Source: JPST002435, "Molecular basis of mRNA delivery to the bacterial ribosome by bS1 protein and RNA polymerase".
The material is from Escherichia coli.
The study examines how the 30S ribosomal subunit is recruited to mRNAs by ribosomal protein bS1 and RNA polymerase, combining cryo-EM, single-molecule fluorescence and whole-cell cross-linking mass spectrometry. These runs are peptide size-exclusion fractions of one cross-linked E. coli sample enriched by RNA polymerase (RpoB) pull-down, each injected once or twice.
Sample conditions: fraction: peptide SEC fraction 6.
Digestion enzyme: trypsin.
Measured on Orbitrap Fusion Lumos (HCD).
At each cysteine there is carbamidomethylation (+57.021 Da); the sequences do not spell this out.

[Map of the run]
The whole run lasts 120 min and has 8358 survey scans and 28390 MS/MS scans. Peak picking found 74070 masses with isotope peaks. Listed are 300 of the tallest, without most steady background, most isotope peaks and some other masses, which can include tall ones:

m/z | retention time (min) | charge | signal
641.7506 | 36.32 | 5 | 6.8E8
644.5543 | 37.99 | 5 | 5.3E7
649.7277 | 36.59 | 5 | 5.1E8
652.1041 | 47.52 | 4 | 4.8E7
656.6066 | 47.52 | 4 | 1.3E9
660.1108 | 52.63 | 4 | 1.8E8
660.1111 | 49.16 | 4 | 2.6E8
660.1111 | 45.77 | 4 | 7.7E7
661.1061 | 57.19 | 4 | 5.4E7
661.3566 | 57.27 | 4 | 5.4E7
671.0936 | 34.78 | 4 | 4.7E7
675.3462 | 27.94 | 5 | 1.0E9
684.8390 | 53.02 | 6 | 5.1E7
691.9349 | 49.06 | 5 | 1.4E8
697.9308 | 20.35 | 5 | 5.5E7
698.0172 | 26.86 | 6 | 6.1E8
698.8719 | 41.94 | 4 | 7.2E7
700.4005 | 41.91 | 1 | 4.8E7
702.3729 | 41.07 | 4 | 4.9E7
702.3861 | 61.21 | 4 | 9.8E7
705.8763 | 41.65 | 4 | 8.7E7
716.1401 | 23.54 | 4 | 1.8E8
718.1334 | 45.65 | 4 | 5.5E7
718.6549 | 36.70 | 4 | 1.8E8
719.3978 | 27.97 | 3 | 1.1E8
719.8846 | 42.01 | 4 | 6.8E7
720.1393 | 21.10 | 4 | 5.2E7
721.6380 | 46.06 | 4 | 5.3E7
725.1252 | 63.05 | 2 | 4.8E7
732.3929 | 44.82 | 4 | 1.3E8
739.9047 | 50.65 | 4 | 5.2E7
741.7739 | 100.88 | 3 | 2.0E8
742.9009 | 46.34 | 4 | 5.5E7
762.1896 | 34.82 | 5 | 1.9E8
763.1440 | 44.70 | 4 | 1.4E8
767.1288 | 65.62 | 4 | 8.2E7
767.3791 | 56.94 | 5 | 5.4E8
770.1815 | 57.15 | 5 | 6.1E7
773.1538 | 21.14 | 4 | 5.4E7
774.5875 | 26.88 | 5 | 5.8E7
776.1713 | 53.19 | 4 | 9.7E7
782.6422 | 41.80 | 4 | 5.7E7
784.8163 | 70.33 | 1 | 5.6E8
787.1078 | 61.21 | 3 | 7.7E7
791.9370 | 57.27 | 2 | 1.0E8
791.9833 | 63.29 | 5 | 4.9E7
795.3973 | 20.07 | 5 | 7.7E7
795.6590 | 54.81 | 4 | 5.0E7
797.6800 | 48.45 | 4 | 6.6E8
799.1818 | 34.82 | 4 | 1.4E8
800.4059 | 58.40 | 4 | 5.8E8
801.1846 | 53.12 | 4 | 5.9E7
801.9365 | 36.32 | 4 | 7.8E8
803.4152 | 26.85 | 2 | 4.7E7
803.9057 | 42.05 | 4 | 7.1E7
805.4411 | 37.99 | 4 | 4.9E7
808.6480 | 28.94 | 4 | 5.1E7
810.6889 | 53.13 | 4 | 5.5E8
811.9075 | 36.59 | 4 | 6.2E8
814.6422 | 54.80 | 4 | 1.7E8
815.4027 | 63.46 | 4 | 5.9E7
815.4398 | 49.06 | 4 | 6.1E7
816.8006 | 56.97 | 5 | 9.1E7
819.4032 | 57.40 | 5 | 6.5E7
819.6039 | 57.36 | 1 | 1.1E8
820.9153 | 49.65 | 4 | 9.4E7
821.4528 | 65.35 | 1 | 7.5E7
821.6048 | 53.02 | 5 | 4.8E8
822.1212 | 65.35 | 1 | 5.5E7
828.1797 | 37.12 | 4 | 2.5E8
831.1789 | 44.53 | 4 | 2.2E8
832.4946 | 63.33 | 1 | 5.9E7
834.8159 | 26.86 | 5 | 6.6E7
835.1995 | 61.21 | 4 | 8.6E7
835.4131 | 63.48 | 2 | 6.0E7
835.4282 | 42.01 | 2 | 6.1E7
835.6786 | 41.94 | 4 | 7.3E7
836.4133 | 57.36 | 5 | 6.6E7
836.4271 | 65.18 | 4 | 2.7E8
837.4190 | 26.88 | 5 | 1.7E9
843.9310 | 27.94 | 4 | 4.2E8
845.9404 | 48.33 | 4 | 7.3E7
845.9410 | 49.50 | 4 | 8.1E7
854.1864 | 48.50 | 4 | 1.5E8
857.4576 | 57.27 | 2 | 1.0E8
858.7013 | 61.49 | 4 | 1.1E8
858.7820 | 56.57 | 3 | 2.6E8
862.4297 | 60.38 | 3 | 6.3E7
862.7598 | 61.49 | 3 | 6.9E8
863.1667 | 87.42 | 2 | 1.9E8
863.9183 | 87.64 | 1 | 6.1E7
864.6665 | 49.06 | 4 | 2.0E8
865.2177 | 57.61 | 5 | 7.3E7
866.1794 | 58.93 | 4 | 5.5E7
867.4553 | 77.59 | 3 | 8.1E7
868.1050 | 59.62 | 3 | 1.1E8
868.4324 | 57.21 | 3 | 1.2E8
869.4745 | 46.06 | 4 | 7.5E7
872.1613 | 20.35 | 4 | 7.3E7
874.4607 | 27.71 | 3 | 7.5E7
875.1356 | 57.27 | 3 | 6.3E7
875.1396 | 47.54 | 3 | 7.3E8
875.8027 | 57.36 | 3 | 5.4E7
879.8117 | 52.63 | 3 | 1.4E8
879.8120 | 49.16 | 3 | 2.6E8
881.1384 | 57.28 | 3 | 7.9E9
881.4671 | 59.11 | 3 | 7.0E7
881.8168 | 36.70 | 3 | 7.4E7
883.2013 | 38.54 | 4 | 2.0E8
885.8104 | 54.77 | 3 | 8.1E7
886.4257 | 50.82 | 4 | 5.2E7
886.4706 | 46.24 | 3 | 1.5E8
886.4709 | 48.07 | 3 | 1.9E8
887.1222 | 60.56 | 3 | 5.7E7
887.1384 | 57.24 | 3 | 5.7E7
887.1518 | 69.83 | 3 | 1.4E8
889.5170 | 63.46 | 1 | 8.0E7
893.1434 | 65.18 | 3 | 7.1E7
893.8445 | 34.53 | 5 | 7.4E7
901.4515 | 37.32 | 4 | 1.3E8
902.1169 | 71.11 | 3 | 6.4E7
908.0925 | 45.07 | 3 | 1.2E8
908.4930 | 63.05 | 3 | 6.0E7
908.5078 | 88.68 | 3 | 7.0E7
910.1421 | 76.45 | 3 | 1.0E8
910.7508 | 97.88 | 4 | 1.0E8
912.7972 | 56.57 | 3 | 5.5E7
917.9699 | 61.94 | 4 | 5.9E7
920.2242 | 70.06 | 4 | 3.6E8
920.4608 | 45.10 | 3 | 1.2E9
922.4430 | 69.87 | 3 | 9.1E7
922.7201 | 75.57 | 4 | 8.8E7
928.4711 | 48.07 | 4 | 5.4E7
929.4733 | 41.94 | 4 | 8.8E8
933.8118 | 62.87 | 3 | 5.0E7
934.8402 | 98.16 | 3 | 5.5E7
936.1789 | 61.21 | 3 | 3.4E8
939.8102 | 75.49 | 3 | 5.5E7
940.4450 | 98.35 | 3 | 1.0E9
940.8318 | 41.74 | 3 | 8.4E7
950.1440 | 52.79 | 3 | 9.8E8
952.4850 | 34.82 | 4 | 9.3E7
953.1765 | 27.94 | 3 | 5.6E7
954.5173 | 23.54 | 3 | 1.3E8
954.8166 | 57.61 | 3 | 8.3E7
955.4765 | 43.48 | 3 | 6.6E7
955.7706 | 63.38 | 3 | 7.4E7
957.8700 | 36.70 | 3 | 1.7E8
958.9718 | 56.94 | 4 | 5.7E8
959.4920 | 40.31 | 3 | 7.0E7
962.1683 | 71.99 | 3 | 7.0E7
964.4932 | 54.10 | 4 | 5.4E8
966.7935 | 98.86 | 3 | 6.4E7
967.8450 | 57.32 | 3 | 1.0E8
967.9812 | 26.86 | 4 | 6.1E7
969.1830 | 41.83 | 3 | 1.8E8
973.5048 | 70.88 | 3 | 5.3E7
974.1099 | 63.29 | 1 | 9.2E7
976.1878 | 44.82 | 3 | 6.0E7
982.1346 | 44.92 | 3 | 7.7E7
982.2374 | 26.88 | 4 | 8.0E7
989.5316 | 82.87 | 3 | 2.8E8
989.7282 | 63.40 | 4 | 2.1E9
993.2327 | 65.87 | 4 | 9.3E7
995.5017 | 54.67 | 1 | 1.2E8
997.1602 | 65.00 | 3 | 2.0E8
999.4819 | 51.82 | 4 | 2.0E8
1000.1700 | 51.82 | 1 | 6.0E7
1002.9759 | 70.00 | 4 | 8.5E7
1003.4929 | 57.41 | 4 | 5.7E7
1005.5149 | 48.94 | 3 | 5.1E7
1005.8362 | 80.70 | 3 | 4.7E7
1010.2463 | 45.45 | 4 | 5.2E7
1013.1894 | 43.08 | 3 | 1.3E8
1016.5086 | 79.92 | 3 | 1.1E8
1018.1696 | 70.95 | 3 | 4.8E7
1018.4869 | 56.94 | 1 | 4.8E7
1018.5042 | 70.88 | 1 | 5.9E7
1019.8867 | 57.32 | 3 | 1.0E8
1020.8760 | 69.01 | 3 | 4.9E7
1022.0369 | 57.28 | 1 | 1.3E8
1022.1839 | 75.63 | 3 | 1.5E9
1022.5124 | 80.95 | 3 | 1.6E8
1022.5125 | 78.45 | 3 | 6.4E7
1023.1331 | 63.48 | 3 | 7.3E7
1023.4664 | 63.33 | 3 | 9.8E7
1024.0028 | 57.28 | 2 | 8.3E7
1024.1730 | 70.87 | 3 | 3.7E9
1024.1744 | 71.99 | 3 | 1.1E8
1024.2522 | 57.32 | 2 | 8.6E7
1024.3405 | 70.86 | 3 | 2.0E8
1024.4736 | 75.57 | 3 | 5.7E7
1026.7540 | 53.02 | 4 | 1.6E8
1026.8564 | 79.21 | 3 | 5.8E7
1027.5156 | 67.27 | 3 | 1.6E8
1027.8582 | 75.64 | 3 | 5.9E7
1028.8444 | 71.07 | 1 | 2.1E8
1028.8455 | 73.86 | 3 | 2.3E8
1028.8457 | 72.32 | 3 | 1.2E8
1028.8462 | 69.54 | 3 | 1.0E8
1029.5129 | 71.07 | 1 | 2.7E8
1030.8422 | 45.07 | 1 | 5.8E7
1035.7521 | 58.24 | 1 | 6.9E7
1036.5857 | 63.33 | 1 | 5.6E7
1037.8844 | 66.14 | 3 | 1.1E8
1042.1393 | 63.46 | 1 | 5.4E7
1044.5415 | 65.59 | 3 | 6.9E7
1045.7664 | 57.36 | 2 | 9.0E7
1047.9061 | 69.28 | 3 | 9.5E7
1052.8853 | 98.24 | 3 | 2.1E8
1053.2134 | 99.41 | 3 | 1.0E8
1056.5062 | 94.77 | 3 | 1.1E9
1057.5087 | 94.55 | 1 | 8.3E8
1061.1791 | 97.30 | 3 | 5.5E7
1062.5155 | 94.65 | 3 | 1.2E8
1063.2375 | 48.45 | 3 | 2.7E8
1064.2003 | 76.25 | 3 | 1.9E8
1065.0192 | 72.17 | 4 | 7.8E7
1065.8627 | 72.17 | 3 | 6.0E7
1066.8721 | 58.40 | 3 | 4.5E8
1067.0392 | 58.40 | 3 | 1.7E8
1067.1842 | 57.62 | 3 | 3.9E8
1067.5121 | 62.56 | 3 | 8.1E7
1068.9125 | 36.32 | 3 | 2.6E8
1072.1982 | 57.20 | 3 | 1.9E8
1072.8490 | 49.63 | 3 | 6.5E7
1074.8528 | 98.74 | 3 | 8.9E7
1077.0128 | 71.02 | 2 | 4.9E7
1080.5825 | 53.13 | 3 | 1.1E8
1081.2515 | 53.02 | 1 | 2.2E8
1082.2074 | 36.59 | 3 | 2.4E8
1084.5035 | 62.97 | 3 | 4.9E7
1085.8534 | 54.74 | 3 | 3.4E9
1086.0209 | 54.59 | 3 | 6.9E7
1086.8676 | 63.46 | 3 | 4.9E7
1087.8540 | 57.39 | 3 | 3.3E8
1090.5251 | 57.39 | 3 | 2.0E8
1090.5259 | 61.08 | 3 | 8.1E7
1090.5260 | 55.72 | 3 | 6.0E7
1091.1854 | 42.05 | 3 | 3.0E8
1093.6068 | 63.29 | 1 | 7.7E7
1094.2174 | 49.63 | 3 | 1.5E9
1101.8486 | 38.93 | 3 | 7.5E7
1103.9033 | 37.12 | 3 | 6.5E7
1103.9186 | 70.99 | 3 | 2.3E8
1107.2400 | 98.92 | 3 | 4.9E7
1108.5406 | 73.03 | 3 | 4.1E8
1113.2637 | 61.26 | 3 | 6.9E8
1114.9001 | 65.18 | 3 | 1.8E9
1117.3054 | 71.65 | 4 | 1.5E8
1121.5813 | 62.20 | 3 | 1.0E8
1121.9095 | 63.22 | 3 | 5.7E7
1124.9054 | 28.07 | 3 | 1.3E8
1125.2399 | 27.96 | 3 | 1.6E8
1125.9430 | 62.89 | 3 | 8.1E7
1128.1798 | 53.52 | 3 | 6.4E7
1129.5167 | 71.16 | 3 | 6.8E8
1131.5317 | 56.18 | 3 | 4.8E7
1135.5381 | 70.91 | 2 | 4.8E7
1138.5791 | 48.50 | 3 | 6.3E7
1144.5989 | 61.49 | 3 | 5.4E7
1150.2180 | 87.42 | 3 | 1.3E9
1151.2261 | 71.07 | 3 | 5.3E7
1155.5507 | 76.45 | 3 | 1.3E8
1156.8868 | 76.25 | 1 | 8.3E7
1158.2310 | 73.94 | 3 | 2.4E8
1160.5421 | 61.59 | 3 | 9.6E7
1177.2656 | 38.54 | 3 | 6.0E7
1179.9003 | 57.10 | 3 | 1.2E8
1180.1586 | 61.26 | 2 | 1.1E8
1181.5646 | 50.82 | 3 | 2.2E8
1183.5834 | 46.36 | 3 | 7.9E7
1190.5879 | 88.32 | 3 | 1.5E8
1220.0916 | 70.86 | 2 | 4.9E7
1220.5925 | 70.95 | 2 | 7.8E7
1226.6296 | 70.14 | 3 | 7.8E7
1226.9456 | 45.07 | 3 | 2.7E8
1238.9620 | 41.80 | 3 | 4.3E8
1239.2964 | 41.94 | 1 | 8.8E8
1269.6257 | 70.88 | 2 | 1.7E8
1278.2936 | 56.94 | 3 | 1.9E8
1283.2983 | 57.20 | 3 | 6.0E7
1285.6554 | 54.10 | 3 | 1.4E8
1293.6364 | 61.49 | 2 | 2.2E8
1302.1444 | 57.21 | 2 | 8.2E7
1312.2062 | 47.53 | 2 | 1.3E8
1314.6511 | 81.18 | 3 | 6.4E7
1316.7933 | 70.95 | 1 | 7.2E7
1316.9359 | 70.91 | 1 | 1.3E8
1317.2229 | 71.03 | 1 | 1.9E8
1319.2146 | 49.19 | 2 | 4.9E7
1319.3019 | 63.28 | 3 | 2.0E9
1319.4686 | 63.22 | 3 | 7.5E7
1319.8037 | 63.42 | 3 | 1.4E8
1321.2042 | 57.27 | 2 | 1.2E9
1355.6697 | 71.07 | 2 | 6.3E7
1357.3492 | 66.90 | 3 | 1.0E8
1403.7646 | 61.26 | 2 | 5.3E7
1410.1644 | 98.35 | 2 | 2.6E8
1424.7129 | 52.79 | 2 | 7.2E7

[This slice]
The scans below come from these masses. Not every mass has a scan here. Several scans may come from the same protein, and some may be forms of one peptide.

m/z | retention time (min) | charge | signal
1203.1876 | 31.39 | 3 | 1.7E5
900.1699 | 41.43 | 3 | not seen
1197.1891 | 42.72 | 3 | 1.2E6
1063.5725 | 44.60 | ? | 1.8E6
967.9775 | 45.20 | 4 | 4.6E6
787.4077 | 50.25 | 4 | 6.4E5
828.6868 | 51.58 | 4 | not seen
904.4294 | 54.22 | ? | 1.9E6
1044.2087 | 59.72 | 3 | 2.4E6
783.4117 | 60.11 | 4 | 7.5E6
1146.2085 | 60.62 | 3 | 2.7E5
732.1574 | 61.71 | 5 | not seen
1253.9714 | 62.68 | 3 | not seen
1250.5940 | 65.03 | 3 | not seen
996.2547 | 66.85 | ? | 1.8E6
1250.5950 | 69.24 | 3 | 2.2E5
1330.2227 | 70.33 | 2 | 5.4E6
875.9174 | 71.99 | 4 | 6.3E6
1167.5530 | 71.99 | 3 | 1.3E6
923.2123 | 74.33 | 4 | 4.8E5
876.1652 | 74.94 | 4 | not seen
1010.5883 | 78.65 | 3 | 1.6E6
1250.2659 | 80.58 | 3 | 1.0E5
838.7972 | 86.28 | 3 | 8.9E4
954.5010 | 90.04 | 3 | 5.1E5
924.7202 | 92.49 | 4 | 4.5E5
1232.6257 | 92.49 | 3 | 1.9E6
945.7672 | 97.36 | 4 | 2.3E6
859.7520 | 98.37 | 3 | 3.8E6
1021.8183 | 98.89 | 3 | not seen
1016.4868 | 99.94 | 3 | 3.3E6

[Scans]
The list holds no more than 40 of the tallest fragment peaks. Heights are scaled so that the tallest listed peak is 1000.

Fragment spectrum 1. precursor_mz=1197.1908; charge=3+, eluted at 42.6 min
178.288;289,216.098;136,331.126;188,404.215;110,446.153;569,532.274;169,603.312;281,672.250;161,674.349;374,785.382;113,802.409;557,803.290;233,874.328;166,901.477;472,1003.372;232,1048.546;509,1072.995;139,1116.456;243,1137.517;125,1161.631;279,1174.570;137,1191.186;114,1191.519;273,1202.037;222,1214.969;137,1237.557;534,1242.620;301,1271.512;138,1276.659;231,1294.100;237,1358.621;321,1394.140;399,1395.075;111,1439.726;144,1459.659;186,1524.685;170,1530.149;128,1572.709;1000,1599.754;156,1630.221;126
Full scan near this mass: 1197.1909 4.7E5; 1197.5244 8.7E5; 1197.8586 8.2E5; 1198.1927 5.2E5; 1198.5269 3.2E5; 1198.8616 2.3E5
Candidate peptides: {"SGADDPEMAEIAEECKQECYDLFVQAAQQEK": 0.99}
Protein: Ribonucleoside-diphosphate reductase 1 subunit beta (nrdB, P69925)
Ions assigned: 216.098 is b3+; 331.126 is b4+; 404.215 is y3+; 446.153 is b5+; 532.274 is y4+; 603.312 is y5+; 672.250 is b7+; 674.349 is y6+; 785.382 is y7-NH3+; 802.409 is y7+; 803.290 is b8+; 874.328 is b9+; 901.477 is y8+; 1003.372 is b10+; 1048.546 is y9+; 1072.995 is y17++; 1116.456 is b11+; 1137.517 is y18++; 1161.631 is y10+; 1191.186 is precursor-H2O+++; 1191.519 is precursor-NH3+++; 1202.037 is y19++; 1214.969 is b21++; 1237.557 is y20++; 1271.512 is b22++; 1276.659 is y11+; 1294.100 is y21++; 1358.621 is y22++; 1394.140 is y23++; 1439.726 is y12+; 1459.659 is y24++; 1572.709 is y26++; 1599.754 is y13+; 1630.221 is y27++

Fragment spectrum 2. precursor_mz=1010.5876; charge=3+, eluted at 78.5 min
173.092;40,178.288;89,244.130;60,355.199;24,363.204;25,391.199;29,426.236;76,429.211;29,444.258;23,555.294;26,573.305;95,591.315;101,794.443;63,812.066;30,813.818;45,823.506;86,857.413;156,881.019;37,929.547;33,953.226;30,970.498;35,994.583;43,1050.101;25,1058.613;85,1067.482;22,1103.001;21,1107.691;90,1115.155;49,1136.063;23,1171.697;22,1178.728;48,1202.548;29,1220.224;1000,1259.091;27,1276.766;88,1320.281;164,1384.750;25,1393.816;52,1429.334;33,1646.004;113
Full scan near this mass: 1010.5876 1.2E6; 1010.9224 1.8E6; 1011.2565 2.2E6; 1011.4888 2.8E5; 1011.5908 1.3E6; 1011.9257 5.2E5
Candidate peptides: {"TAAFSLPLLQNLDPELKAPQILVLAPTR": 0.99}
Protein: ATP-dependent RNA helicase DeaD (deaD, Q8XA87)
Ions assigned: 173.092 is b2+; 244.130 is b3+; 363.204 is a4+; 391.199 is b4+; 444.258 is y4+; 573.305 is b6-H2O+; 591.315 is b6+; 823.506 is y15++; 881.019 is y16++; 929.547 is y25+++; 953.226 is y26+++; 994.583 is y18++; 1050.101 is y19-NH3++; 1058.613 is y19++; 1107.691 is y10+; 1115.155 is y20++; 1171.697 is y21++; 1178.728 is y11+; 1220.224 is y22++; 1276.766 is y23++; 1320.281 is y24++; 1384.750 is b13+; 1393.816 is y25++; 1429.334 is y26++; 1646.004 is y15+

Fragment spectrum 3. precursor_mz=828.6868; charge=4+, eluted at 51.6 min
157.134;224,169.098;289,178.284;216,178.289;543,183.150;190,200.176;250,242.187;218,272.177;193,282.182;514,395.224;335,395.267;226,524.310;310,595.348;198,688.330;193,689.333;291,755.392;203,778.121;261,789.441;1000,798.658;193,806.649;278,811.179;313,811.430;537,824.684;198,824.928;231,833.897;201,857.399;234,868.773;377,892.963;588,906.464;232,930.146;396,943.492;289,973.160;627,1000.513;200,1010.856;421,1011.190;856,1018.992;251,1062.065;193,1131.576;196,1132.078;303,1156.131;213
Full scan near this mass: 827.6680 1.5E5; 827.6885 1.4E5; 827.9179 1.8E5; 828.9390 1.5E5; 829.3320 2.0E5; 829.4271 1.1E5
Candidate peptides: {"APILEALNDLGYEKPSPIQAECIPHLLN[-17.0265]GR": 0.35, "another sequence or form": 0.65}
Protein: ATP-dependent RNA helicase DeaD (deaD, Q8XA87), if the peptide is right
Ions assigned: 169.098 is b2+; 282.182 is b3+; 395.224 is y7++; 395.267 is b4+; 524.310 is b5+; 595.348 is b6+; 789.441 is y7+; 868.773 is y23+++; 892.963 is y16++; 906.464 is y24+++; 930.146 is y25+++; 973.160 is y26+++; 1010.856 is y27+++; 1011.190 is y27+++ M+1; 1131.576 is y20++; 1132.078 is y20++ M+1

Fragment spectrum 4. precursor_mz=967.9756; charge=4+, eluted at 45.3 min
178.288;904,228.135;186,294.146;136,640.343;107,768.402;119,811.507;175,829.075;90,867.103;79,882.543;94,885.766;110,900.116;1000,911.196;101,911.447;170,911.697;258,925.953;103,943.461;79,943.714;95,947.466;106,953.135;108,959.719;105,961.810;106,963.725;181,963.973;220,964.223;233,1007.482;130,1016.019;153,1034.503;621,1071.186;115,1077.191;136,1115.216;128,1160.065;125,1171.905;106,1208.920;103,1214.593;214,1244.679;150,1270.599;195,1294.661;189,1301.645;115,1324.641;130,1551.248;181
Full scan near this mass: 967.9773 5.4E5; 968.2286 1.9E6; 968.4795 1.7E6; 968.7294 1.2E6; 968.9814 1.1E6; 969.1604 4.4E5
Candidate peptides: {"VQQGNLQPDQIDEEMLNQHVCMHELAPVDLVIR": 0.90}
Protein: Ditrans,polycis-undecaprenyl-diphosphate synthase ((2E,6E)-farnesyl-diphosphate specific) (uppS, P60474)
Ions assigned: 228.135 is b2+; 640.343 is b6+; 768.402 is b7+; 811.507 is y7+; 882.543 is y8+; 911.196 is y31++++; 911.447 is y31++++ M+1; 911.697 is y31++++ M+2; 963.725 is precursor-NH3++++; 963.973 is precursor-NH3++++ M+1; 964.223 is precursor-NH3++++ M+2; 1016.019 is y17++; 1034.503 is y26+++; 1077.191 is y27+++; 1171.905 is y30+++; 1214.593 is y31+++; 1324.641 is y22++; 1551.248 is y26++

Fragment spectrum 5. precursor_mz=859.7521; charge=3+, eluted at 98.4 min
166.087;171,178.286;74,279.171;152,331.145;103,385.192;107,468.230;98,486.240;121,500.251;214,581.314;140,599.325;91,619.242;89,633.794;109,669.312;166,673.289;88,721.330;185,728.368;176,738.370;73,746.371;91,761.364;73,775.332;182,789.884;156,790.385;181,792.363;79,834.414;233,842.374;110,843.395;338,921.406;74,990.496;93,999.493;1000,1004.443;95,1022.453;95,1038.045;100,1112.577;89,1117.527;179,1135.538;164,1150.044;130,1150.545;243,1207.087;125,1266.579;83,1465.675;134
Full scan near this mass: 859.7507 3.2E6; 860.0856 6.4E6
Candidate peptides: {"MGFIEDVETIMAQIPEGHQTALF": 0.90}
Protein: ATP-dependent RNA helicase DeaD (deaD, Q8XA87)
Ions assigned: 166.087 is y1+; 279.171 is y2+; 331.145 is internal-MAQ; 500.251 is y9++; 792.363 is b7+; 921.406 is b8+; 999.493 is y9+; 1004.443 is b9-H2O+; 1022.453 is b9+; 1112.577 is y10+; 1117.527 is b10-H2O+; 1135.538 is b10+; 1150.044 is b21++; 1150.545 is b21++ M+1; 1266.579 is b11+; 1465.675 is b13+

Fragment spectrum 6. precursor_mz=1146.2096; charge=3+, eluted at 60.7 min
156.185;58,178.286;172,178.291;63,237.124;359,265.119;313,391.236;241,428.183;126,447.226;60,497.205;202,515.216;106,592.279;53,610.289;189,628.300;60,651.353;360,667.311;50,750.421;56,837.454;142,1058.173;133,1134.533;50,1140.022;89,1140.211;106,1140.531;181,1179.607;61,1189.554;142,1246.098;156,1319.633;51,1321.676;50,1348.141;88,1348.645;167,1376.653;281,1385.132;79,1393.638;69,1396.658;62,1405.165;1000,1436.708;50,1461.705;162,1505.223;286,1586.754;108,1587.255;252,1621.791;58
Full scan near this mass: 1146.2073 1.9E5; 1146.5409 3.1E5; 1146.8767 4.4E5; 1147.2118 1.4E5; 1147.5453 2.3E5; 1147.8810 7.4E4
Candidate peptides: {"TYYSIGGGFIVDEEHFGQDAANEVSVPYPFK": 0.99}
Protein: L-serine dehydratase 1 (sdaA, P16095)
Ions assigned: 237.124 is a2+; 265.119 is b2+; 391.236 is y3+; 428.183 is b3+; 447.226 is internal-SVPY; 497.205 is b4-H2O+; 515.216 is b4+; 610.289 is b5-H2O+; 628.300 is b5+; 651.353 is y5+; 667.311 is b6-H2O+; 750.421 is y6+; 837.454 is y7+; 1058.173 is y29+++; 1140.022 is y20++; 1140.211 is precursor-H2O+++; 1140.531 is precursor-NH3+++; 1179.607 is y10+; 1189.554 is y21++; 1246.098 is y22++; 1319.633 is y23++; 1321.676 is y12+; 1348.141 is y24++; 1348.645 is y24++ M+1; 1376.653 is y25++; 1385.132 is b26-NH3++; 1393.638 is b26++; 1396.658 is y26-NH3++; 1405.165 is y26++; 1436.708 is y13+; 1461.705 is y27++; 1505.223 is y28++; 1586.754 is y29++; 1587.255 is y29++ M+1; 1621.791 is y15+

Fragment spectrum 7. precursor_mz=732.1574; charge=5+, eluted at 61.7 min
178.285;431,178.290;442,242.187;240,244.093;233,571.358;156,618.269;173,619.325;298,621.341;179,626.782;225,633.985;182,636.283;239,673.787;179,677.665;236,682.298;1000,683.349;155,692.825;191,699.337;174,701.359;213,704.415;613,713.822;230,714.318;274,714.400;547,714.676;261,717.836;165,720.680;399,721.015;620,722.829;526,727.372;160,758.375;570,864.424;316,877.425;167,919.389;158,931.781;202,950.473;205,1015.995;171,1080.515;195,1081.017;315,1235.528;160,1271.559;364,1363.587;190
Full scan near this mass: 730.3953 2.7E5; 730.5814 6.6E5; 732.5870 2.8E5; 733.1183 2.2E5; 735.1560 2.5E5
Candidate peptides: {"RAEGISSYYDELIEMTSYWHLLGEGTHTVNGK": 0.90}
Protein: Ribonucleoside-diphosphate reductase 1 subunit beta (nrdB, P69925)
Ions assigned: 244.093 is internal-GEG; 633.985 is y17+++; 636.283 is b11++; 677.665 is y18+++; 683.349 is b7-H2O+; 692.825 is b12++; 701.359 is b7+; 720.680 is y19+++; 721.015 is y19+++ M+1; 758.375 is y20+++; 864.424 is b8+; 877.425 is y23+++; 931.781 is y24+++; 950.473 is y17++; 1015.995 is y18++; 1080.515 is y19++; 1081.017 is y19++ M+1; 1271.559 is b11+

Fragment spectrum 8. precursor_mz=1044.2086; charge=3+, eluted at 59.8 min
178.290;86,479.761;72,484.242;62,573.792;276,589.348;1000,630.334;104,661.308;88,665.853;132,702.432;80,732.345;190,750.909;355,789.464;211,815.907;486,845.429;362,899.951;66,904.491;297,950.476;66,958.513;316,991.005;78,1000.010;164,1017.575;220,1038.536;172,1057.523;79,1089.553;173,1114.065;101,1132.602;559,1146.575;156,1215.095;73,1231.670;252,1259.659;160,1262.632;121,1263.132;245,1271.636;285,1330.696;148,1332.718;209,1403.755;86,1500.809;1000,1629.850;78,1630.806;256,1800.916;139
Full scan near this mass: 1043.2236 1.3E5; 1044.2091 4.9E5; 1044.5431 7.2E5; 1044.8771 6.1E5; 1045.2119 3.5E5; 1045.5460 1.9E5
Candidate peptides: {"GHHTDIAIIMGLAGNEPATVDIDSIPGFIR": 0.98}
Protein: L-serine dehydratase 1 (sdaA, P16095)
Ions assigned: 479.761 is b9++; 484.242 is internal-PATVD; 573.792 is b11++; 589.348 is y5+; 630.334 is b12++; 661.308 is b6+; 665.853 is b13++; 702.432 is y6+; 732.345 is b7+; 750.909 is y14++; 789.464 is y7+; 815.907 is b16++; 845.429 is b8+; 899.951 is b18++; 904.491 is y8+; 950.476 is b19++; 958.513 is b9+; 991.005 is b20-H2O++; 1000.010 is b20++; 1017.575 is y9+; 1038.536 is precursor-NH3+++; 1057.523 is b21++; 1089.553 is b10+; 1114.065 is b22++; 1132.602 is y10+; 1146.575 is b11+; 1215.095 is b24++; 1231.670 is y11+; 1259.659 is b12+; 1262.632 is b25-H2O++; 1263.132 is b25-NH3++; 1271.636 is b25++; 1330.696 is b13+; 1332.718 is y12+; 1403.755 is y13+; 1500.809 is y14+; 1629.850 is y15+; 1630.806 is b16+; 1800.916 is y17+

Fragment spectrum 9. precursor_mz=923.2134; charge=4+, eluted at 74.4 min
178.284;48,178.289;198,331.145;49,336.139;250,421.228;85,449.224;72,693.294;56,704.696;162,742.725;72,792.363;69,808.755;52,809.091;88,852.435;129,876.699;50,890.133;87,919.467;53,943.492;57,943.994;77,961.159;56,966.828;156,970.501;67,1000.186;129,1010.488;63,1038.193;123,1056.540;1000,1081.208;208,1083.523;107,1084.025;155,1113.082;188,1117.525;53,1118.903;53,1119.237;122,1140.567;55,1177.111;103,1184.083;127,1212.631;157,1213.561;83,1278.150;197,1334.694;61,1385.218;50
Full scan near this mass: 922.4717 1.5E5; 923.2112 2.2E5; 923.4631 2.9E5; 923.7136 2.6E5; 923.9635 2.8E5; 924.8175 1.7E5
Candidate peptides: {"MGFIEDVETIMAQIPEGHQTALFSATMPEAIRR": 0.90}
Protein: ATP-dependent RNA helicase DeaD (deaD, Q8XA87)
Ions assigned: 331.145 is internal-MAQ; 336.139 is b3+; 421.228 is a4+; 449.224 is b4+; 693.294 is b6+; 704.696 is y19+++; 792.363 is b7+; 808.755 is y22+++; 809.091 is y22+++ M+1; 852.435 is y23+++; 890.133 is y24+++; 943.492 is y17++; 943.994 is y17++ M+1; 966.828 is y26+++; 1038.193 is y28+++; 1056.540 is y19++; 1081.208 is y29+++; 1113.082 is y20++; 1117.525 is b10-H2O+; 1118.903 is y30+++; 1119.237 is y30+++ M+1; 1177.111 is y21++; 1212.631 is y22++; 1278.150 is y23++; 1334.694 is y24++; 1385.218 is y25++

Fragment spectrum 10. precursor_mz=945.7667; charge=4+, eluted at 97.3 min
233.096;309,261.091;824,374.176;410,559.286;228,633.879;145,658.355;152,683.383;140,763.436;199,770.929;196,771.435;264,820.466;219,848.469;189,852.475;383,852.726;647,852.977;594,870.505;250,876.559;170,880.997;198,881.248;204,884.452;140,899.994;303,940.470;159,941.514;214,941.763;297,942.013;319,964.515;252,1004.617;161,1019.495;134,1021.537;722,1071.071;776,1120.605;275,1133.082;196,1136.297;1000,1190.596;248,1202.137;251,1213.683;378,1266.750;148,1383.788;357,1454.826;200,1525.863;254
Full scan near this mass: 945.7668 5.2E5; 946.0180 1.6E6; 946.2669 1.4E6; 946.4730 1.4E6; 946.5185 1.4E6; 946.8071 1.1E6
Candidate peptides: {"EMLPLVDKPLIQYVVNECIAAGITEIVLVTHSSK": 0.98}
Protein: UTP--glucose-1-phosphate uridylyltransferase (galU, P0AEP5)
Ions assigned: 233.096 is a2+; 261.091 is b2+; 374.176 is b3+; 559.286 is y5+; 658.355 is y6+; 683.383 is b6+; 763.436 is y15++; 770.929 is b13++; 771.435 is y7+; 820.466 is b14++; 852.475 is y31++++; 852.726 is y31++++ M+1; 852.977 is y31++++ M+2; 870.505 is y8+; 899.994 is y17++; 941.514 is precursor-NH3++++; 941.763 is precursor-NH3++++ M+1; 942.013 is precursor-NH3++++ M+2; 964.515 is y18++; 1021.537 is y19++; 1071.071 is y20++; 1120.605 is y21++; 1136.297 is y31+++; 1202.137 is y22++; 1213.683 is y11+; 1383.788 is y13+; 1454.826 is y14+; 1525.863 is y15+

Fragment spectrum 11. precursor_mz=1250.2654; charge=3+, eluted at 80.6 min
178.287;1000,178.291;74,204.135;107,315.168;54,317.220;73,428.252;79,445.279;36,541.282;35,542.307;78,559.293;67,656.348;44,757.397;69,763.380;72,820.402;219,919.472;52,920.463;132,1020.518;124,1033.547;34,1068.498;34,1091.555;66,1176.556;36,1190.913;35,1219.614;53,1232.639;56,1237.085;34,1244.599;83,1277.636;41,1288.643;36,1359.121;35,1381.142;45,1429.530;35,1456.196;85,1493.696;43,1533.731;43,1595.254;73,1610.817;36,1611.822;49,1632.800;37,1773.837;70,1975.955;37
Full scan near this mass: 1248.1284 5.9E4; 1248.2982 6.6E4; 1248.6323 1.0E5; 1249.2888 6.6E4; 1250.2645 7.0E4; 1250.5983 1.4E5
Candidate peptides: {"FDVSVEAELGQLGGQEDDVQVNEADALYTNPAQAR": 0.90}
Protein: D-tagatose-1,6-bisphosphate aldolase subunit GatY (gatY, P0C8J6)
Ions assigned: 542.307 is y5+; 656.348 is y6+; 757.397 is y7+; 920.463 is y8+; 1033.547 is y9+; 1219.614 is y11+; 1244.599 is precursor-NH3+++; 1288.643 is b12+; 1533.731 is y14+; 1632.800 is y15+
Looks chimeric with: NTVLMPSYVNIGAYVDEGTMVDTWATVGSCAQIGK (3+, m/z 1249.93): 204.135 is y2+; 315.168 is b3+; 317.220 is y3+; 428.252 is b4+; 445.279 is y4+; 559.293 is b5+; 763.380 is y7+; 820.402 is y8+; 919.472 is y9+; 1020.518 is y10+; 1091.555 is y11+; 1232.639 is b11+; 1277.636 is y12+

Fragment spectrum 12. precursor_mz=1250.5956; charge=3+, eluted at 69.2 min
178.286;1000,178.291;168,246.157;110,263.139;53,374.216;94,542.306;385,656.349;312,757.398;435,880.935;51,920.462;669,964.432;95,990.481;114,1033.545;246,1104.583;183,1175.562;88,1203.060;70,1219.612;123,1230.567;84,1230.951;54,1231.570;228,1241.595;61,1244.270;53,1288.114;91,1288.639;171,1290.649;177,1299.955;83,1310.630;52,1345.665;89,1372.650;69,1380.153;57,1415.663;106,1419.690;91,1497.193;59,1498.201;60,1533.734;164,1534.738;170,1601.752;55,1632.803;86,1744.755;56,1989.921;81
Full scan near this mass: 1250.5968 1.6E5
Candidate peptides: {"FDVSVEAELGQLGGQEDDVQVNEADALYTNPAQAR at M+1": 0.80, "FDVSVEAELGQLGGQ[+0.9840]EDDVQVNEADALYTNPAQAR": 0.10, "another sequence or form": 0.10}
Protein: D-tagatose-1,6-bisphosphate aldolase subunit GatY (gatY, P0C8J6)
Ions assigned under the best match: 246.157 is y2+; 374.216 is y3+; 542.306 is y5+; 656.349 is y6+; 757.398 is y7+; 880.935 is y16++; 920.462 is y8+; 990.481 is b9+; 1033.545 is y9+; 1104.583 is y10+; 1175.562 is b11+; 1219.612 is y11+; 1288.639 is b12+; 1290.649 is y12+; 1345.665 is b13+; 1380.153 is y26++; 1419.690 is y13+; 1533.734 is y14+; 1534.738 is y14+ M+1; 1632.803 is y15+

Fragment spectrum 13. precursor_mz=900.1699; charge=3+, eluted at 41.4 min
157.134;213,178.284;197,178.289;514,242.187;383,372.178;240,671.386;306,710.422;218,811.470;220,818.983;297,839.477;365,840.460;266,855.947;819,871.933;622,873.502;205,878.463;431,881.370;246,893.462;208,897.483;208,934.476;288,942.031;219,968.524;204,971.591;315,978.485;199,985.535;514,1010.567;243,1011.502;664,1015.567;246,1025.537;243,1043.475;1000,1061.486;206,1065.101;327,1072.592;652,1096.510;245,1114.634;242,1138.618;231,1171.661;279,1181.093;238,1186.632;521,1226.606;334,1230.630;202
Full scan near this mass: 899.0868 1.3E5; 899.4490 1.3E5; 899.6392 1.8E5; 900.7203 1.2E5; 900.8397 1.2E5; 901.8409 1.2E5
Candidate peptides: {"IDE[+14.0157]VVVFHPLGEQHIASIAQIQLK": 0.25, "ID[+14.0157]EVVVFHPLGEQHIASIAQIQLK": 0.10, "another sequence or form": 0.65}
Protein: Chaperone protein ClpB (clpB, P63285), if the peptide is right
Ions assigned under the best match: 242.187 is y2-H2O+; 372.178 is b3+; 855.947 is b15-NH3++; 873.502 is y16++; 942.031 is y17++; 971.591 is y9+; 1015.567 is y18++; 1065.101 is y19++; 1114.634 is y20++

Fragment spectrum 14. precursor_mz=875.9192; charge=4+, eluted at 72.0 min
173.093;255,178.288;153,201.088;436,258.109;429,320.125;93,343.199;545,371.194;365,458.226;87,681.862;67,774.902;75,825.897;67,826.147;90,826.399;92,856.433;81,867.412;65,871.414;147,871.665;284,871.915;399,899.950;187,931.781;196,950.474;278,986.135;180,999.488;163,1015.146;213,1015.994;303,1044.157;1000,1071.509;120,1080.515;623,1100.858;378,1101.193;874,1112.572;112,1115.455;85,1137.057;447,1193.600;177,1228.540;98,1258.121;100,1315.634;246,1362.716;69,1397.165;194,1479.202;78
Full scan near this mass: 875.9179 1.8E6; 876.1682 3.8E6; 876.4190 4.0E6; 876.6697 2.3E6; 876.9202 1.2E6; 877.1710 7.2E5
Compared with scan 7, this peptide measures about 156.10 Da lighter. The peaks in common include scan 7's y17++, y18++, y19++ and y24+++. Shifted by that mass: that scan's b11+ to 1115.455 (b10+ here).
Candidate peptides: {"AEGISSYYDELIEMTSYWHLLGEGTHTVNGK": 0.99}
Protein: Ribonucleoside-diphosphate reductase 1 subunit beta (nrdB, P69925)
Ions assigned: 173.093 is a2+; 201.088 is b2+; 258.109 is b3+; 343.199 is a4+; 371.194 is b4+; 458.226 is b5+; 681.862 is y13++; 774.902 is y14++; 825.897 is y29++++; 826.147 is y29++++ M+1; 826.399 is y29++++ M+2; 856.433 is y15++; 871.414 is precursor-H2O++++; 871.665 is precursor-NH3++++; 871.915 is precursor-NH3++++ M+1; 899.950 is y16++; 931.781 is y24+++; 950.474 is y17++; 986.135 is y25+++; 999.488 is y10+; 1015.146 is y26+++; 1015.994 is y18++; 1044.157 is y27+++; 1071.509 is y19-H2O++; 1080.515 is y19++; 1100.858 is y29+++; 1101.193 is y29+++ M+1; 1112.572 is y11+; 1115.455 is b10+; 1137.057 is y20++; 1193.600 is y21++; 1228.540 is b11+; 1258.121 is y22++; 1315.634 is y23++; 1362.716 is y13+; 1397.165 is y24++

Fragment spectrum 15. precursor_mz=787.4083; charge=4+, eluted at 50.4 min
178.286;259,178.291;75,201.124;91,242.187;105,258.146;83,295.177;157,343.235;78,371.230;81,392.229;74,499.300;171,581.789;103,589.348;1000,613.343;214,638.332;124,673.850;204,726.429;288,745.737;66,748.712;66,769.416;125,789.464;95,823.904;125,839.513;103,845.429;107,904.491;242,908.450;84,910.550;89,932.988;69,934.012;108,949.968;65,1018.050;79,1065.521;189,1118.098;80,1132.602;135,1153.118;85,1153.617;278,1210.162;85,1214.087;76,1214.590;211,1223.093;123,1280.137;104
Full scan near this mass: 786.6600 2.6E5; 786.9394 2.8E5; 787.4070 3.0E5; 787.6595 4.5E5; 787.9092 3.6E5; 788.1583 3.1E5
Against scan 8, this peptide measures about 16.00 Da heavier. The peaks in common include that scan's b8+, y5+, y7+, y8+ and y10+. Moved by the same mass, divided by the ion's charge: that scan's b11++ to 581.789, b12++ to 638.332, b13++ to 673.850, b16++ to 823.904, b21++ to 1065.521.
Candidate peptides: {"GHHTDIAIIM[+15.9949]GLAGNEPATVDIDSIPGFIR": 0.90}
Protein: L-serine dehydratase 1 (sdaA, P16095)
Ions assigned: 295.177 is y5++; 581.789 is b11++; 589.348 is y5+; 638.332 is b12++; 673.850 is b13++; 789.464 is y7+; 823.904 is b16++; 845.429 is b8+; 904.491 is y8+; 949.968 is b19-NH3++; 1065.521 is b21++; 1132.602 is y10+; 1214.087 is b24-H2O++; 1214.590 is b24-NH3++; 1223.093 is b24++
Looks chimeric with: SLGIPVIVTDHHLPGDTLPAAEAIINPNLR (4+, m/z 786.69): 201.124 is b2+; 258.146 is b3+; 371.230 is b4+; 499.300 is y4+; 613.343 is y5+; 726.429 is y6+; 839.513 is y7+; 910.550 is y8+

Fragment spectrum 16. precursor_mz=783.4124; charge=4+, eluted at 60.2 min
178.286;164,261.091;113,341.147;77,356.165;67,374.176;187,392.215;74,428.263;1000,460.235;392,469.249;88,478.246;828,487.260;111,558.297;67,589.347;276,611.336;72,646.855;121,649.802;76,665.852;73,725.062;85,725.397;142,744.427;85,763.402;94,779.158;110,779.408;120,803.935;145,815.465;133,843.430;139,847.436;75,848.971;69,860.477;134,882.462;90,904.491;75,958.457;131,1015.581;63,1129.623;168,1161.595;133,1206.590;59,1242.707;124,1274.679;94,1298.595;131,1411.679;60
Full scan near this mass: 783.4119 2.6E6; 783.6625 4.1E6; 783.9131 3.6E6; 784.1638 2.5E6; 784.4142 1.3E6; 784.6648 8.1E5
The same neutral mass as scan 8, at another charge and at about the same time. Recurring here: scan 8's b13++, y5+ and y8+.
Candidate peptides: {"GHHTDIAIIMGLAGNEPATVDIDSIPGFIR": 0.60, "another sequence or form": 0.40}
Protein: L-serine dehydratase 1 (sdaA, P16095), if the peptide is right
Ions assigned: 558.297 is y10-NH3++; 589.347 is y5+; 665.852 is b13++; 779.158 is precursor-NH3++++; 779.408 is precursor-NH3++++ M+1; 904.491 is y8+; 1206.590 is b24-NH3++

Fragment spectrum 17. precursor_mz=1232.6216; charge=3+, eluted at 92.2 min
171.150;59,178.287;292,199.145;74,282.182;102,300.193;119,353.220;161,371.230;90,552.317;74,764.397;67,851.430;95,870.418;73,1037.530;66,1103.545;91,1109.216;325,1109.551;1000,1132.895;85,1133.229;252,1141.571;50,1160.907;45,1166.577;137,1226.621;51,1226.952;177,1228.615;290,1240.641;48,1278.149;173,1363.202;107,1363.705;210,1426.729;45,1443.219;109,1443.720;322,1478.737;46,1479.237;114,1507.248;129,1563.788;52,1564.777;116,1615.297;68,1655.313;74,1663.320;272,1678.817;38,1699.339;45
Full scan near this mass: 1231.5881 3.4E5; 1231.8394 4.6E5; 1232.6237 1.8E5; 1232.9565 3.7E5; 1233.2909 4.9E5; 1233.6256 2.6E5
Candidate peptides: {"VVTAPTNGACGIVPAVLAYYDHFIESVSPDIYTR": 0.99}
Protein: L-serine dehydratase 1 (sdaA, P16095)
Ions assigned: 171.150 is a2+; 199.145 is b2+; 282.182 is b3-H2O+; 300.193 is b3+; 353.220 is b4-H2O+; 371.230 is b4+; 552.317 is y4+; 764.397 is y6+; 851.430 is y7+; 1037.530 is y9+; 1132.895 is y31+++; 1133.229 is y31+++ M+1; 1141.571 is b12+; 1166.577 is y10+; 1226.621 is precursor-H2O+++; 1226.952 is precursor-NH3+++; 1228.615 is y21++; 1240.641 is b13+; 1278.149 is y22++; 1363.202 is y24++; 1363.705 is y24++ M+1; 1426.729 is y12+; 1443.219 is y25++; 1443.720 is y25++ M+1; 1478.737 is y26++; 1479.237 is y26++ M+1; 1507.248 is y27++; 1563.788 is y13+; 1663.320 is y30++; 1678.817 is y14+

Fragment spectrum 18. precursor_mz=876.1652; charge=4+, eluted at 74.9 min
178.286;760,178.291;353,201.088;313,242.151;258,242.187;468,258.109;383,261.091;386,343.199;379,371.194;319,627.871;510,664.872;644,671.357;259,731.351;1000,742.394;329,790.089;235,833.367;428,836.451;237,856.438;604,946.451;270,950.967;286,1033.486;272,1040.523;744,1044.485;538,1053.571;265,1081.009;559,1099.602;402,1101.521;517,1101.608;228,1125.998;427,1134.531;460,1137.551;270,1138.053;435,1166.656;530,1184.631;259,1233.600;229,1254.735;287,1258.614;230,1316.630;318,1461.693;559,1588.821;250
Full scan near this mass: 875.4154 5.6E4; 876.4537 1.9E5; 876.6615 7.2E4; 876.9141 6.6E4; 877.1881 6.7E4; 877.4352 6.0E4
Candidate peptides: {"AEGISSYYDELIEMTSYWHLLGEGTHTVN[+0.9840]GK": 0.35, "another sequence or form": 0.65}
Protein: Ribonucleoside-diphosphate reductase 1 subunit beta (nrdB, P69925), if the peptide is right
Ions assigned: 201.088 is b2+; 258.109 is b3+; 343.199 is a4+; 371.194 is b4+; 950.967 is y17++; 1044.485 is y27+++; 1081.009 is y19++; 1137.551 is y20++; 1138.053 is y20++ M+1; 1258.614 is y22++

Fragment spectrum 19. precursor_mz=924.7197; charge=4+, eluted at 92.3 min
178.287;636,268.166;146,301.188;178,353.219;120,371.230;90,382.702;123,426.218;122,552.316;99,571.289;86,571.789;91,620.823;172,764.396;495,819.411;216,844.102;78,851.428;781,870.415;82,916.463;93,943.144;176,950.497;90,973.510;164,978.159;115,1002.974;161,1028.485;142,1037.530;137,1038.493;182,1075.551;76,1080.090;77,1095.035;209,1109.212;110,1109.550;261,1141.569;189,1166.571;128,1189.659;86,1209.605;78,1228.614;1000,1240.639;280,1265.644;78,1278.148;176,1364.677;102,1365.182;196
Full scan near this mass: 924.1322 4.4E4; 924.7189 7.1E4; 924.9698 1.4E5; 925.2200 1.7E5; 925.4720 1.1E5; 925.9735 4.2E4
The same neutral mass as scan 17, at another charge and at about the same time. Recurring here: that scan's b13+, y4+, y6+, y7+, y9+, y10+, y21++ and y22++.
Candidate peptides: {"VVTAPTNGACGIVPAVLAYYDHFIESVSPDIYTR": 0.90}
Protein: L-serine dehydratase 1 (sdaA, P16095)
Ions assigned: 268.166 is internal-VPA; 353.219 is b4-H2O+; 371.230 is b4+; 382.702 is y6++; 426.218 is y7++; 552.316 is y4+; 764.396 is y6+; 819.411 is y21+++; 851.428 is y7+; 950.497 is y8+; 1002.974 is y16++; 1028.485 is b11+; 1037.530 is y9+; 1038.493 is y17++; 1095.035 is y18++; 1109.212 is y30+++; 1109.550 is y30+++ M+1; 1141.569 is b12+; 1166.571 is y10+; 1228.614 is y21++; 1240.639 is b13+; 1265.644 is b24++; 1278.148 is y22++; 1364.677 is b26-H2O++; 1365.182 is b26-NH3++

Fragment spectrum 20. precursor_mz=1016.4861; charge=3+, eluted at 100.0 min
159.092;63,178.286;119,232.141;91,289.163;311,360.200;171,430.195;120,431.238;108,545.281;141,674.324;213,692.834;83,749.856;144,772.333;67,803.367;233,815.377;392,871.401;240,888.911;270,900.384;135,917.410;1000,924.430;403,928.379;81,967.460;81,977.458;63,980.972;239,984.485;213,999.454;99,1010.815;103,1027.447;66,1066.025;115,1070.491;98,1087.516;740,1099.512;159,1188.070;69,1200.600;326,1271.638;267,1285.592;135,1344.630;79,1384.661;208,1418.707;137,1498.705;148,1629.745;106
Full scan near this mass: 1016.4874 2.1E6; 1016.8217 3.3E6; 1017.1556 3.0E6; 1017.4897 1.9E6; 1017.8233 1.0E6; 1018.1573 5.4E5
Candidate peptides: {"LSNDPMNVIDWVNMFALAVNEENAAGGR": 0.99}
Protein: L-serine dehydratase 1 (sdaA, P16095)
Ions assigned: 159.092 is W immonium; 232.141 is y2+; 289.163 is y3+; 360.200 is y4+; 430.195 is b4+; 431.238 is y5+; 545.281 is y6+; 674.324 is y7+; 772.333 is b7+; 803.367 is y8+; 871.401 is b8+; 900.384 is y9-NH3+; 917.410 is y9+; 967.460 is b9-NH3+; 984.485 is b9+; 999.454 is y10-NH3+; 1010.815 is precursor-NH3+++; 1070.491 is y11-NH3+; 1087.516 is y11+; 1099.512 is b10+; 1200.600 is y12+; 1271.638 is y13+; 1285.592 is b11+; 1384.661 is b12+; 1418.707 is y14+; 1498.705 is b13+; 1629.745 is b14+

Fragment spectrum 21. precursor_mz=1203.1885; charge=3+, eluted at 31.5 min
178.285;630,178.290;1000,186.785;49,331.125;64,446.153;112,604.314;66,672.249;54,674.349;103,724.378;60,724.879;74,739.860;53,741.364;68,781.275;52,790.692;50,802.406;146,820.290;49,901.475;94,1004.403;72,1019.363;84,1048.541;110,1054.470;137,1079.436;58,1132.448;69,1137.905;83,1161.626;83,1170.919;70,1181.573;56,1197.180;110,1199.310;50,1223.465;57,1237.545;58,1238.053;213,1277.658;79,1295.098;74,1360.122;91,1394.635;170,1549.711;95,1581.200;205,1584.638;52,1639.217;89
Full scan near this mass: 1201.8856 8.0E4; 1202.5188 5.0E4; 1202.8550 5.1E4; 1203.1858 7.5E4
Candidate peptides: {"SGADDPEM[+15.9949]AEIAEECKQ[+0.9840]ECYDLFVQAAQQEK at M+1": 0.85, "SGADDPEM[+15.9949]AEIAEECKQECYDLFVQAAQQEK at M+2": 0.05}
Protein: Ribonucleoside-diphosphate reductase 1 subunit beta (nrdB, P69925)
Ions assigned under the best match: 331.125 is b4+; 446.153 is b5+; 672.249 is b7+; 674.349 is y6+; 802.406 is y7+; 901.475 is y8+; 1004.403 is b18++; 1019.363 is b10+; 1048.541 is y9+; 1132.448 is b11+; 1161.626 is y10+; 1197.180 is precursor-NH3+++; 1223.465 is b21++; 1238.053 is y20++; 1394.635 is y23++; 1581.200 is y26++

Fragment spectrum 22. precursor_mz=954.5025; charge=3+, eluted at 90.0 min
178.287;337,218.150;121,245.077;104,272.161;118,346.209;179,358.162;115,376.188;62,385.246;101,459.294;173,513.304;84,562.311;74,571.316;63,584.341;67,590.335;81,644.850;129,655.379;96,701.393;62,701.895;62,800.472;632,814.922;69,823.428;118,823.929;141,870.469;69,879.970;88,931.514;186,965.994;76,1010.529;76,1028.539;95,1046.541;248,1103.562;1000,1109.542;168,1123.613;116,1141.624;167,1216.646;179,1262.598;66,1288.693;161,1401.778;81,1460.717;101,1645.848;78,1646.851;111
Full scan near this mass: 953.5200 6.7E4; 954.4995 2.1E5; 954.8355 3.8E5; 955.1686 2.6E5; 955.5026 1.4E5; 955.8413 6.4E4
Candidate peptides: {"TGLIQAANTGTLFLDEIGDMPLMLQAK": 0.99}
Protein: Putative uric acid sigma-54-dependent transcriptional regulator UacR (uacR, Q46802)
Ions assigned: 218.150 is y2+; 245.077 is internal-DE; 272.161 is b3+; 346.209 is y3+; 358.162 is internal-LDE; 376.188 is internal-FLD; 385.246 is b4+; 459.294 is y4+; 513.304 is b5+; 584.341 is b6+; 590.335 is y5+; 655.379 is b7+; 800.472 is y7+; 870.469 is b9+; 931.514 is y8+; 1010.529 is b11-H2O+; 1028.539 is b11+; 1046.541 is y9+; 1103.562 is y10+; 1123.613 is b12-H2O+; 1141.624 is b12+; 1216.646 is y11+; 1288.693 is b13+; 1401.778 is b14+; 1460.717 is y13+; 1645.848 is b16+; 1646.851 is b16+ M+1

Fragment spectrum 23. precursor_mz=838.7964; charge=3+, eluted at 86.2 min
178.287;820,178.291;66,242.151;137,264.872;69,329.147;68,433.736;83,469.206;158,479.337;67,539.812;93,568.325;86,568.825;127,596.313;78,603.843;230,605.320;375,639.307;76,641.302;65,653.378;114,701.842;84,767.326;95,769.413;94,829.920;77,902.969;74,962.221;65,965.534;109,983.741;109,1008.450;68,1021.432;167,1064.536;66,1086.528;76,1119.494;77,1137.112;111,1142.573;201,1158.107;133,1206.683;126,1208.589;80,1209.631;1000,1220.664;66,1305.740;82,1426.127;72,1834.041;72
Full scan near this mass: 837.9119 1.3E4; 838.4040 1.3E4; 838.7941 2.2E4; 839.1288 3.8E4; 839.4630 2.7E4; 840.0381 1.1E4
Candidate peptides: unassigned

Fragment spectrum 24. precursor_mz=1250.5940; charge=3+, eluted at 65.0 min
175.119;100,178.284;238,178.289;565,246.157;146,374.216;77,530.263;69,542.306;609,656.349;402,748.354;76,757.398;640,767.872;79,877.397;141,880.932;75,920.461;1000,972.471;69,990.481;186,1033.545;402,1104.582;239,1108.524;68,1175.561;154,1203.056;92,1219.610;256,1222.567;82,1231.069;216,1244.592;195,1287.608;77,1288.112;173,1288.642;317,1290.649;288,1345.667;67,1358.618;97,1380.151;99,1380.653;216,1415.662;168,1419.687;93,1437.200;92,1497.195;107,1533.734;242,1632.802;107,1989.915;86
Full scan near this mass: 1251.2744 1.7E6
Candidate peptides: {"FDVSVEAELGQLGGQEDDVQVNEADALYTNPAQAR at M+1": 0.90}
Protein: D-tagatose-1,6-bisphosphate aldolase subunit GatY (gatY, P0C8J6)
Ions assigned: 175.119 is y1+; 246.157 is y2+; 374.216 is y3+; 530.263 is b5-H2O+; 542.306 is y5+; 656.349 is y6+; 748.354 is b7+; 757.398 is y7+; 877.397 is b8+; 880.932 is y16++; 920.461 is y8+; 972.471 is b9-H2O+; 990.481 is b9+; 1033.545 is y9+; 1104.582 is y10+; 1175.561 is b11+; 1219.610 is y11+; 1231.069 is y23++; 1244.592 is precursor-NH3+++; 1287.608 is y24++; 1288.112 is y24++ M+1; 1288.642 is b12+; 1290.649 is y12+; 1345.667 is b13+; 1380.151 is y26++; 1380.653 is y26++ M+1; 1419.687 is y13+; 1533.734 is y14+; 1632.802 is y15+

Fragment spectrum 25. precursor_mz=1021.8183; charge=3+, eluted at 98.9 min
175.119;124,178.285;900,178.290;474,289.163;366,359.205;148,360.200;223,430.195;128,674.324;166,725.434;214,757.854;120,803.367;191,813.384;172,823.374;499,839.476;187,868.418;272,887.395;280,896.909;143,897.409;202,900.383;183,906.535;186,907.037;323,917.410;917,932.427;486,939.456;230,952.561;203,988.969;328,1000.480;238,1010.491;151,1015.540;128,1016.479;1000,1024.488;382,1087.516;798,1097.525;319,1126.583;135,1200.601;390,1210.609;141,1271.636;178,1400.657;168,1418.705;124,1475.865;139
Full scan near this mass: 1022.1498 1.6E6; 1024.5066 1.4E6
Compared with scan 20, this peptide measures about 16.00 Da heavier. Recurring here: that scan's y4+, y7+, y8+, y9+, y11+, y12+, y13+ and y14+. Shifted by that mass: scan 20's b8+ to 887.395, b9+ to 1000.480, b12+ to 1400.657.
Candidate peptides: {"LSNDPM[+15.9949]NVIDWVNMFALAVNEENAAGGR": 0.99}
Protein: L-serine dehydratase 1 (sdaA, P16095)
Ions assigned: 175.119 is y1+; 289.163 is y3+; 360.200 is y4+; 430.195 is b4+; 674.324 is y7+; 803.367 is y8+; 887.395 is b8+; 900.383 is y9-NH3+; 917.410 is y9+; 1000.480 is b9+; 1016.479 is y10+; 1087.516 is y11+; 1200.601 is y12+; 1271.636 is y13+; 1400.657 is b12+; 1418.705 is y14+

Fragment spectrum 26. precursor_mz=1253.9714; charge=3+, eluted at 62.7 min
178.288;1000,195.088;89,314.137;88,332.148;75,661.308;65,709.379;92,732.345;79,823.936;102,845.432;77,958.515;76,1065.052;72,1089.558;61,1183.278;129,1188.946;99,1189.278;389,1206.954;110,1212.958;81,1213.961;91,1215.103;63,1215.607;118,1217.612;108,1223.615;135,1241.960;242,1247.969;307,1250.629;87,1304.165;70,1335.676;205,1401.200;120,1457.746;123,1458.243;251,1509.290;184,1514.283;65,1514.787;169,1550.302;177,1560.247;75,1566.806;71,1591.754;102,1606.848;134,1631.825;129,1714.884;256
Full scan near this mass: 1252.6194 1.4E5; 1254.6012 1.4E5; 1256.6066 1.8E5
Candidate peptides: {"GHHTDIAIIMGLAGNEPATVDIDSIPGFIRDVEER at M+1": 0.90}
Protein: L-serine dehydratase 1 (sdaA, P16095)
Ions assigned: 195.088 is b2+; 314.137 is b3-H2O+; 332.148 is b3+; 661.308 is b6+; 709.379 is y12++; 732.345 is b7+; 845.432 is b8+; 958.515 is b9+; 1065.052 is y19++; 1089.558 is b10+; 1188.946 is y33+++; 1189.278 is y33+++ M+1; 1215.103 is b24++; 1215.607 is b24++ M+1; 1247.969 is precursor-NH3+++; 1250.629 is y23++; 1335.676 is y25++; 1401.200 is y26++; 1457.746 is y27++; 1458.243 is y27++ M+1; 1514.283 is y28++; 1514.787 is y28++ M+1

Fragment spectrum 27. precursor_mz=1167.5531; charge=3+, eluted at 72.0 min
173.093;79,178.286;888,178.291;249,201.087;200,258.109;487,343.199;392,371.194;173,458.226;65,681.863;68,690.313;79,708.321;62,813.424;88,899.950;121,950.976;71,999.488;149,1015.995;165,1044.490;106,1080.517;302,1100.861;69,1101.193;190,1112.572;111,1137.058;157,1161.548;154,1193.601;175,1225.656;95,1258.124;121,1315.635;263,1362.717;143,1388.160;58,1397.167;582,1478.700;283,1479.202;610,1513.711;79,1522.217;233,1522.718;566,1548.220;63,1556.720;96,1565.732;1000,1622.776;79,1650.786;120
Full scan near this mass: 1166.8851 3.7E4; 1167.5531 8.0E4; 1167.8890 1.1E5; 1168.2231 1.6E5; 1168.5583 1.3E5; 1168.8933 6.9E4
Same neutral mass as scan 14, at another charge and at about the same time. The peaks in common include scan 14's y18++, y19++, y20++, y21++, y22++, y23++, y24++ and y29+++.
Candidate peptides: {"AEGISSYYDELIEMTSYWHLLGEGTHTVNGK": 0.99}
Protein: Ribonucleoside-diphosphate reductase 1 subunit beta (nrdB, P69925)
Ions assigned: 173.093 is a2+; 201.087 is b2+; 258.109 is b3+; 343.199 is a4+; 371.194 is b4+; 458.226 is b5+; 681.863 is y13++; 690.313 is b7-H2O+; 708.321 is b7+; 813.424 is y8+; 899.950 is y16++; 999.488 is y10+; 1015.995 is y18++; 1080.517 is y19++; 1100.861 is y29+++; 1101.193 is y29+++ M+1; 1112.572 is y11+; 1137.058 is y20++; 1161.548 is precursor-H2O+++; 1193.601 is y21++; 1225.656 is y12+; 1258.124 is y22++; 1315.635 is y23++; 1362.717 is y13+; 1388.160 is y24-H2O++; 1397.167 is y24++; 1478.700 is y25++; 1479.202 is y25++ M+1; 1513.711 is y26-NH3++; 1522.217 is y26++; 1522.718 is y26++ M+1; 1556.720 is y27-H2O++; 1565.732 is y27++; 1650.786 is y29++

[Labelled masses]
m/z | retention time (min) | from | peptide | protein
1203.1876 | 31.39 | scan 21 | SGADDPEM[+15.9949]AEIAEECKQ[+0.9840]ECYDLFVQAAQQEK at M+1 | nrdB
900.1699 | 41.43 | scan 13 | IDE[+14.0157]VVVFHPLGEQHIASIAQIQLK (only a guess) | clpB, if the peptide is right
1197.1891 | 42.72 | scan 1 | SGADDPEMAEIAEECKQECYDLFVQAAQQEK | nrdB
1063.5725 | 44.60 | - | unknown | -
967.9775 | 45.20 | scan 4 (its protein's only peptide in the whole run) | VQQGNLQPDQIDEEMLNQHVCMHELAPVDLVIR | uppS (rests on one peptide)
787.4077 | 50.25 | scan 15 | GHHTDIAIIM[+15.9949]GLAGNEPATVDIDSIPGFIR | sdaA
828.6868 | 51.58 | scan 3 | APILEALNDLGYEKPSPIQAECIPHLLN[-17.0265]GR (only a guess) | deaD, if the peptide is right
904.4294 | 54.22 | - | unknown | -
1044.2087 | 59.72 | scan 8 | GHHTDIAIIMGLAGNEPATVDIDSIPGFIR | sdaA
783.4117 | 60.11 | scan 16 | GHHTDIAIIMGLAGNEPATVDIDSIPGFIR (uncertain) | sdaA, if the peptide is right
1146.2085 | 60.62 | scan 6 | TYYSIGGGFIVDEEHFGQDAANEVSVPYPFK | sdaA
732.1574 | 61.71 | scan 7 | RAEGISSYYDELIEMTSYWHLLGEGTHTVNGK | nrdB
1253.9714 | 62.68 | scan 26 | GHHTDIAIIMGLAGNEPATVDIDSIPGFIRDVEER at M+1 | sdaA
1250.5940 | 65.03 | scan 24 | FDVSVEAELGQLGGQEDDVQVNEADALYTNPAQAR at M+1 | gatY
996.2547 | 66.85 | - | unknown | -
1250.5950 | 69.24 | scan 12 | FDVSVEAELGQLGGQEDDVQVNEADALYTNPAQAR at M+1 (uncertain) | gatY
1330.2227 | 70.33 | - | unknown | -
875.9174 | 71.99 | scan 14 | AEGISSYYDELIEMTSYWHLLGEGTHTVNGK | nrdB
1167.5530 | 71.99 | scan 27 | AEGISSYYDELIEMTSYWHLLGEGTHTVNGK | nrdB
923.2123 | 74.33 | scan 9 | MGFIEDVETIMAQIPEGHQTALFSATMPEAIRR | deaD
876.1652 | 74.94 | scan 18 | AEGISSYYDELIEMTSYWHLLGEGTHTVN[+0.9840]GK (only a guess) | nrdB, if the peptide is right
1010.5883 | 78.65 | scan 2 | TAAFSLPLLQNLDPELKAPQILVLAPTR | deaD
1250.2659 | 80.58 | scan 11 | FDVSVEAELGQLGGQEDDVQVNEADALYTNPAQAR | gatY
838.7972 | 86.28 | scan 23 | unknown | -
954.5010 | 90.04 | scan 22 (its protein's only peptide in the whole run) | TGLIQAANTGTLFLDEIGDMPLMLQAK | uacR (rests on one peptide)
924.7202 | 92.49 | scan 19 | VVTAPTNGACGIVPAVLAYYDHFIESVSPDIYTR | sdaA
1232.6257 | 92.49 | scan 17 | VVTAPTNGACGIVPAVLAYYDHFIESVSPDIYTR | sdaA
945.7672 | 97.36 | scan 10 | EMLPLVDKPLIQYVVNECIAAGITEIVLVTHSSK | galU
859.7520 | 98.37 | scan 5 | MGFIEDVETIMAQIPEGHQTALF | deaD
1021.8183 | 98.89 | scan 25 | LSNDPM[+15.9949]NVIDWVNMFALAVNEENAAGGR | sdaA
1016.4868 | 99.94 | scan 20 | LSNDPMNVIDWVNMFALAVNEENAAGGR | sdaA

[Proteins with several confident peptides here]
- Scans 1, 7, 14, 21 and 27: 3 peptides of Ribonucleoside-diphosphate reductase 1 subunit beta (nrdB, P69925). These scans cover residues 150-181 and 255-285 of its 376 residues. Scan 18 may belong here too.
- Scans 2, 5 and 9: 3 peptides of ATP-dependent RNA helicase DeaD (deaD, Q8XA87). These scans cover residues 57-84 and 164-196 of its 629 residues. Scan 3 may belong here too.
- Scans 6, 8, 15, 17, 19, 20, 25 and 26: 5 peptides of L-serine dehydratase 1 (sdaA, P16095). These scans cover residues 59-93, 142-172 and 253-314 of its 454 residues. Scan 16 may belong here too.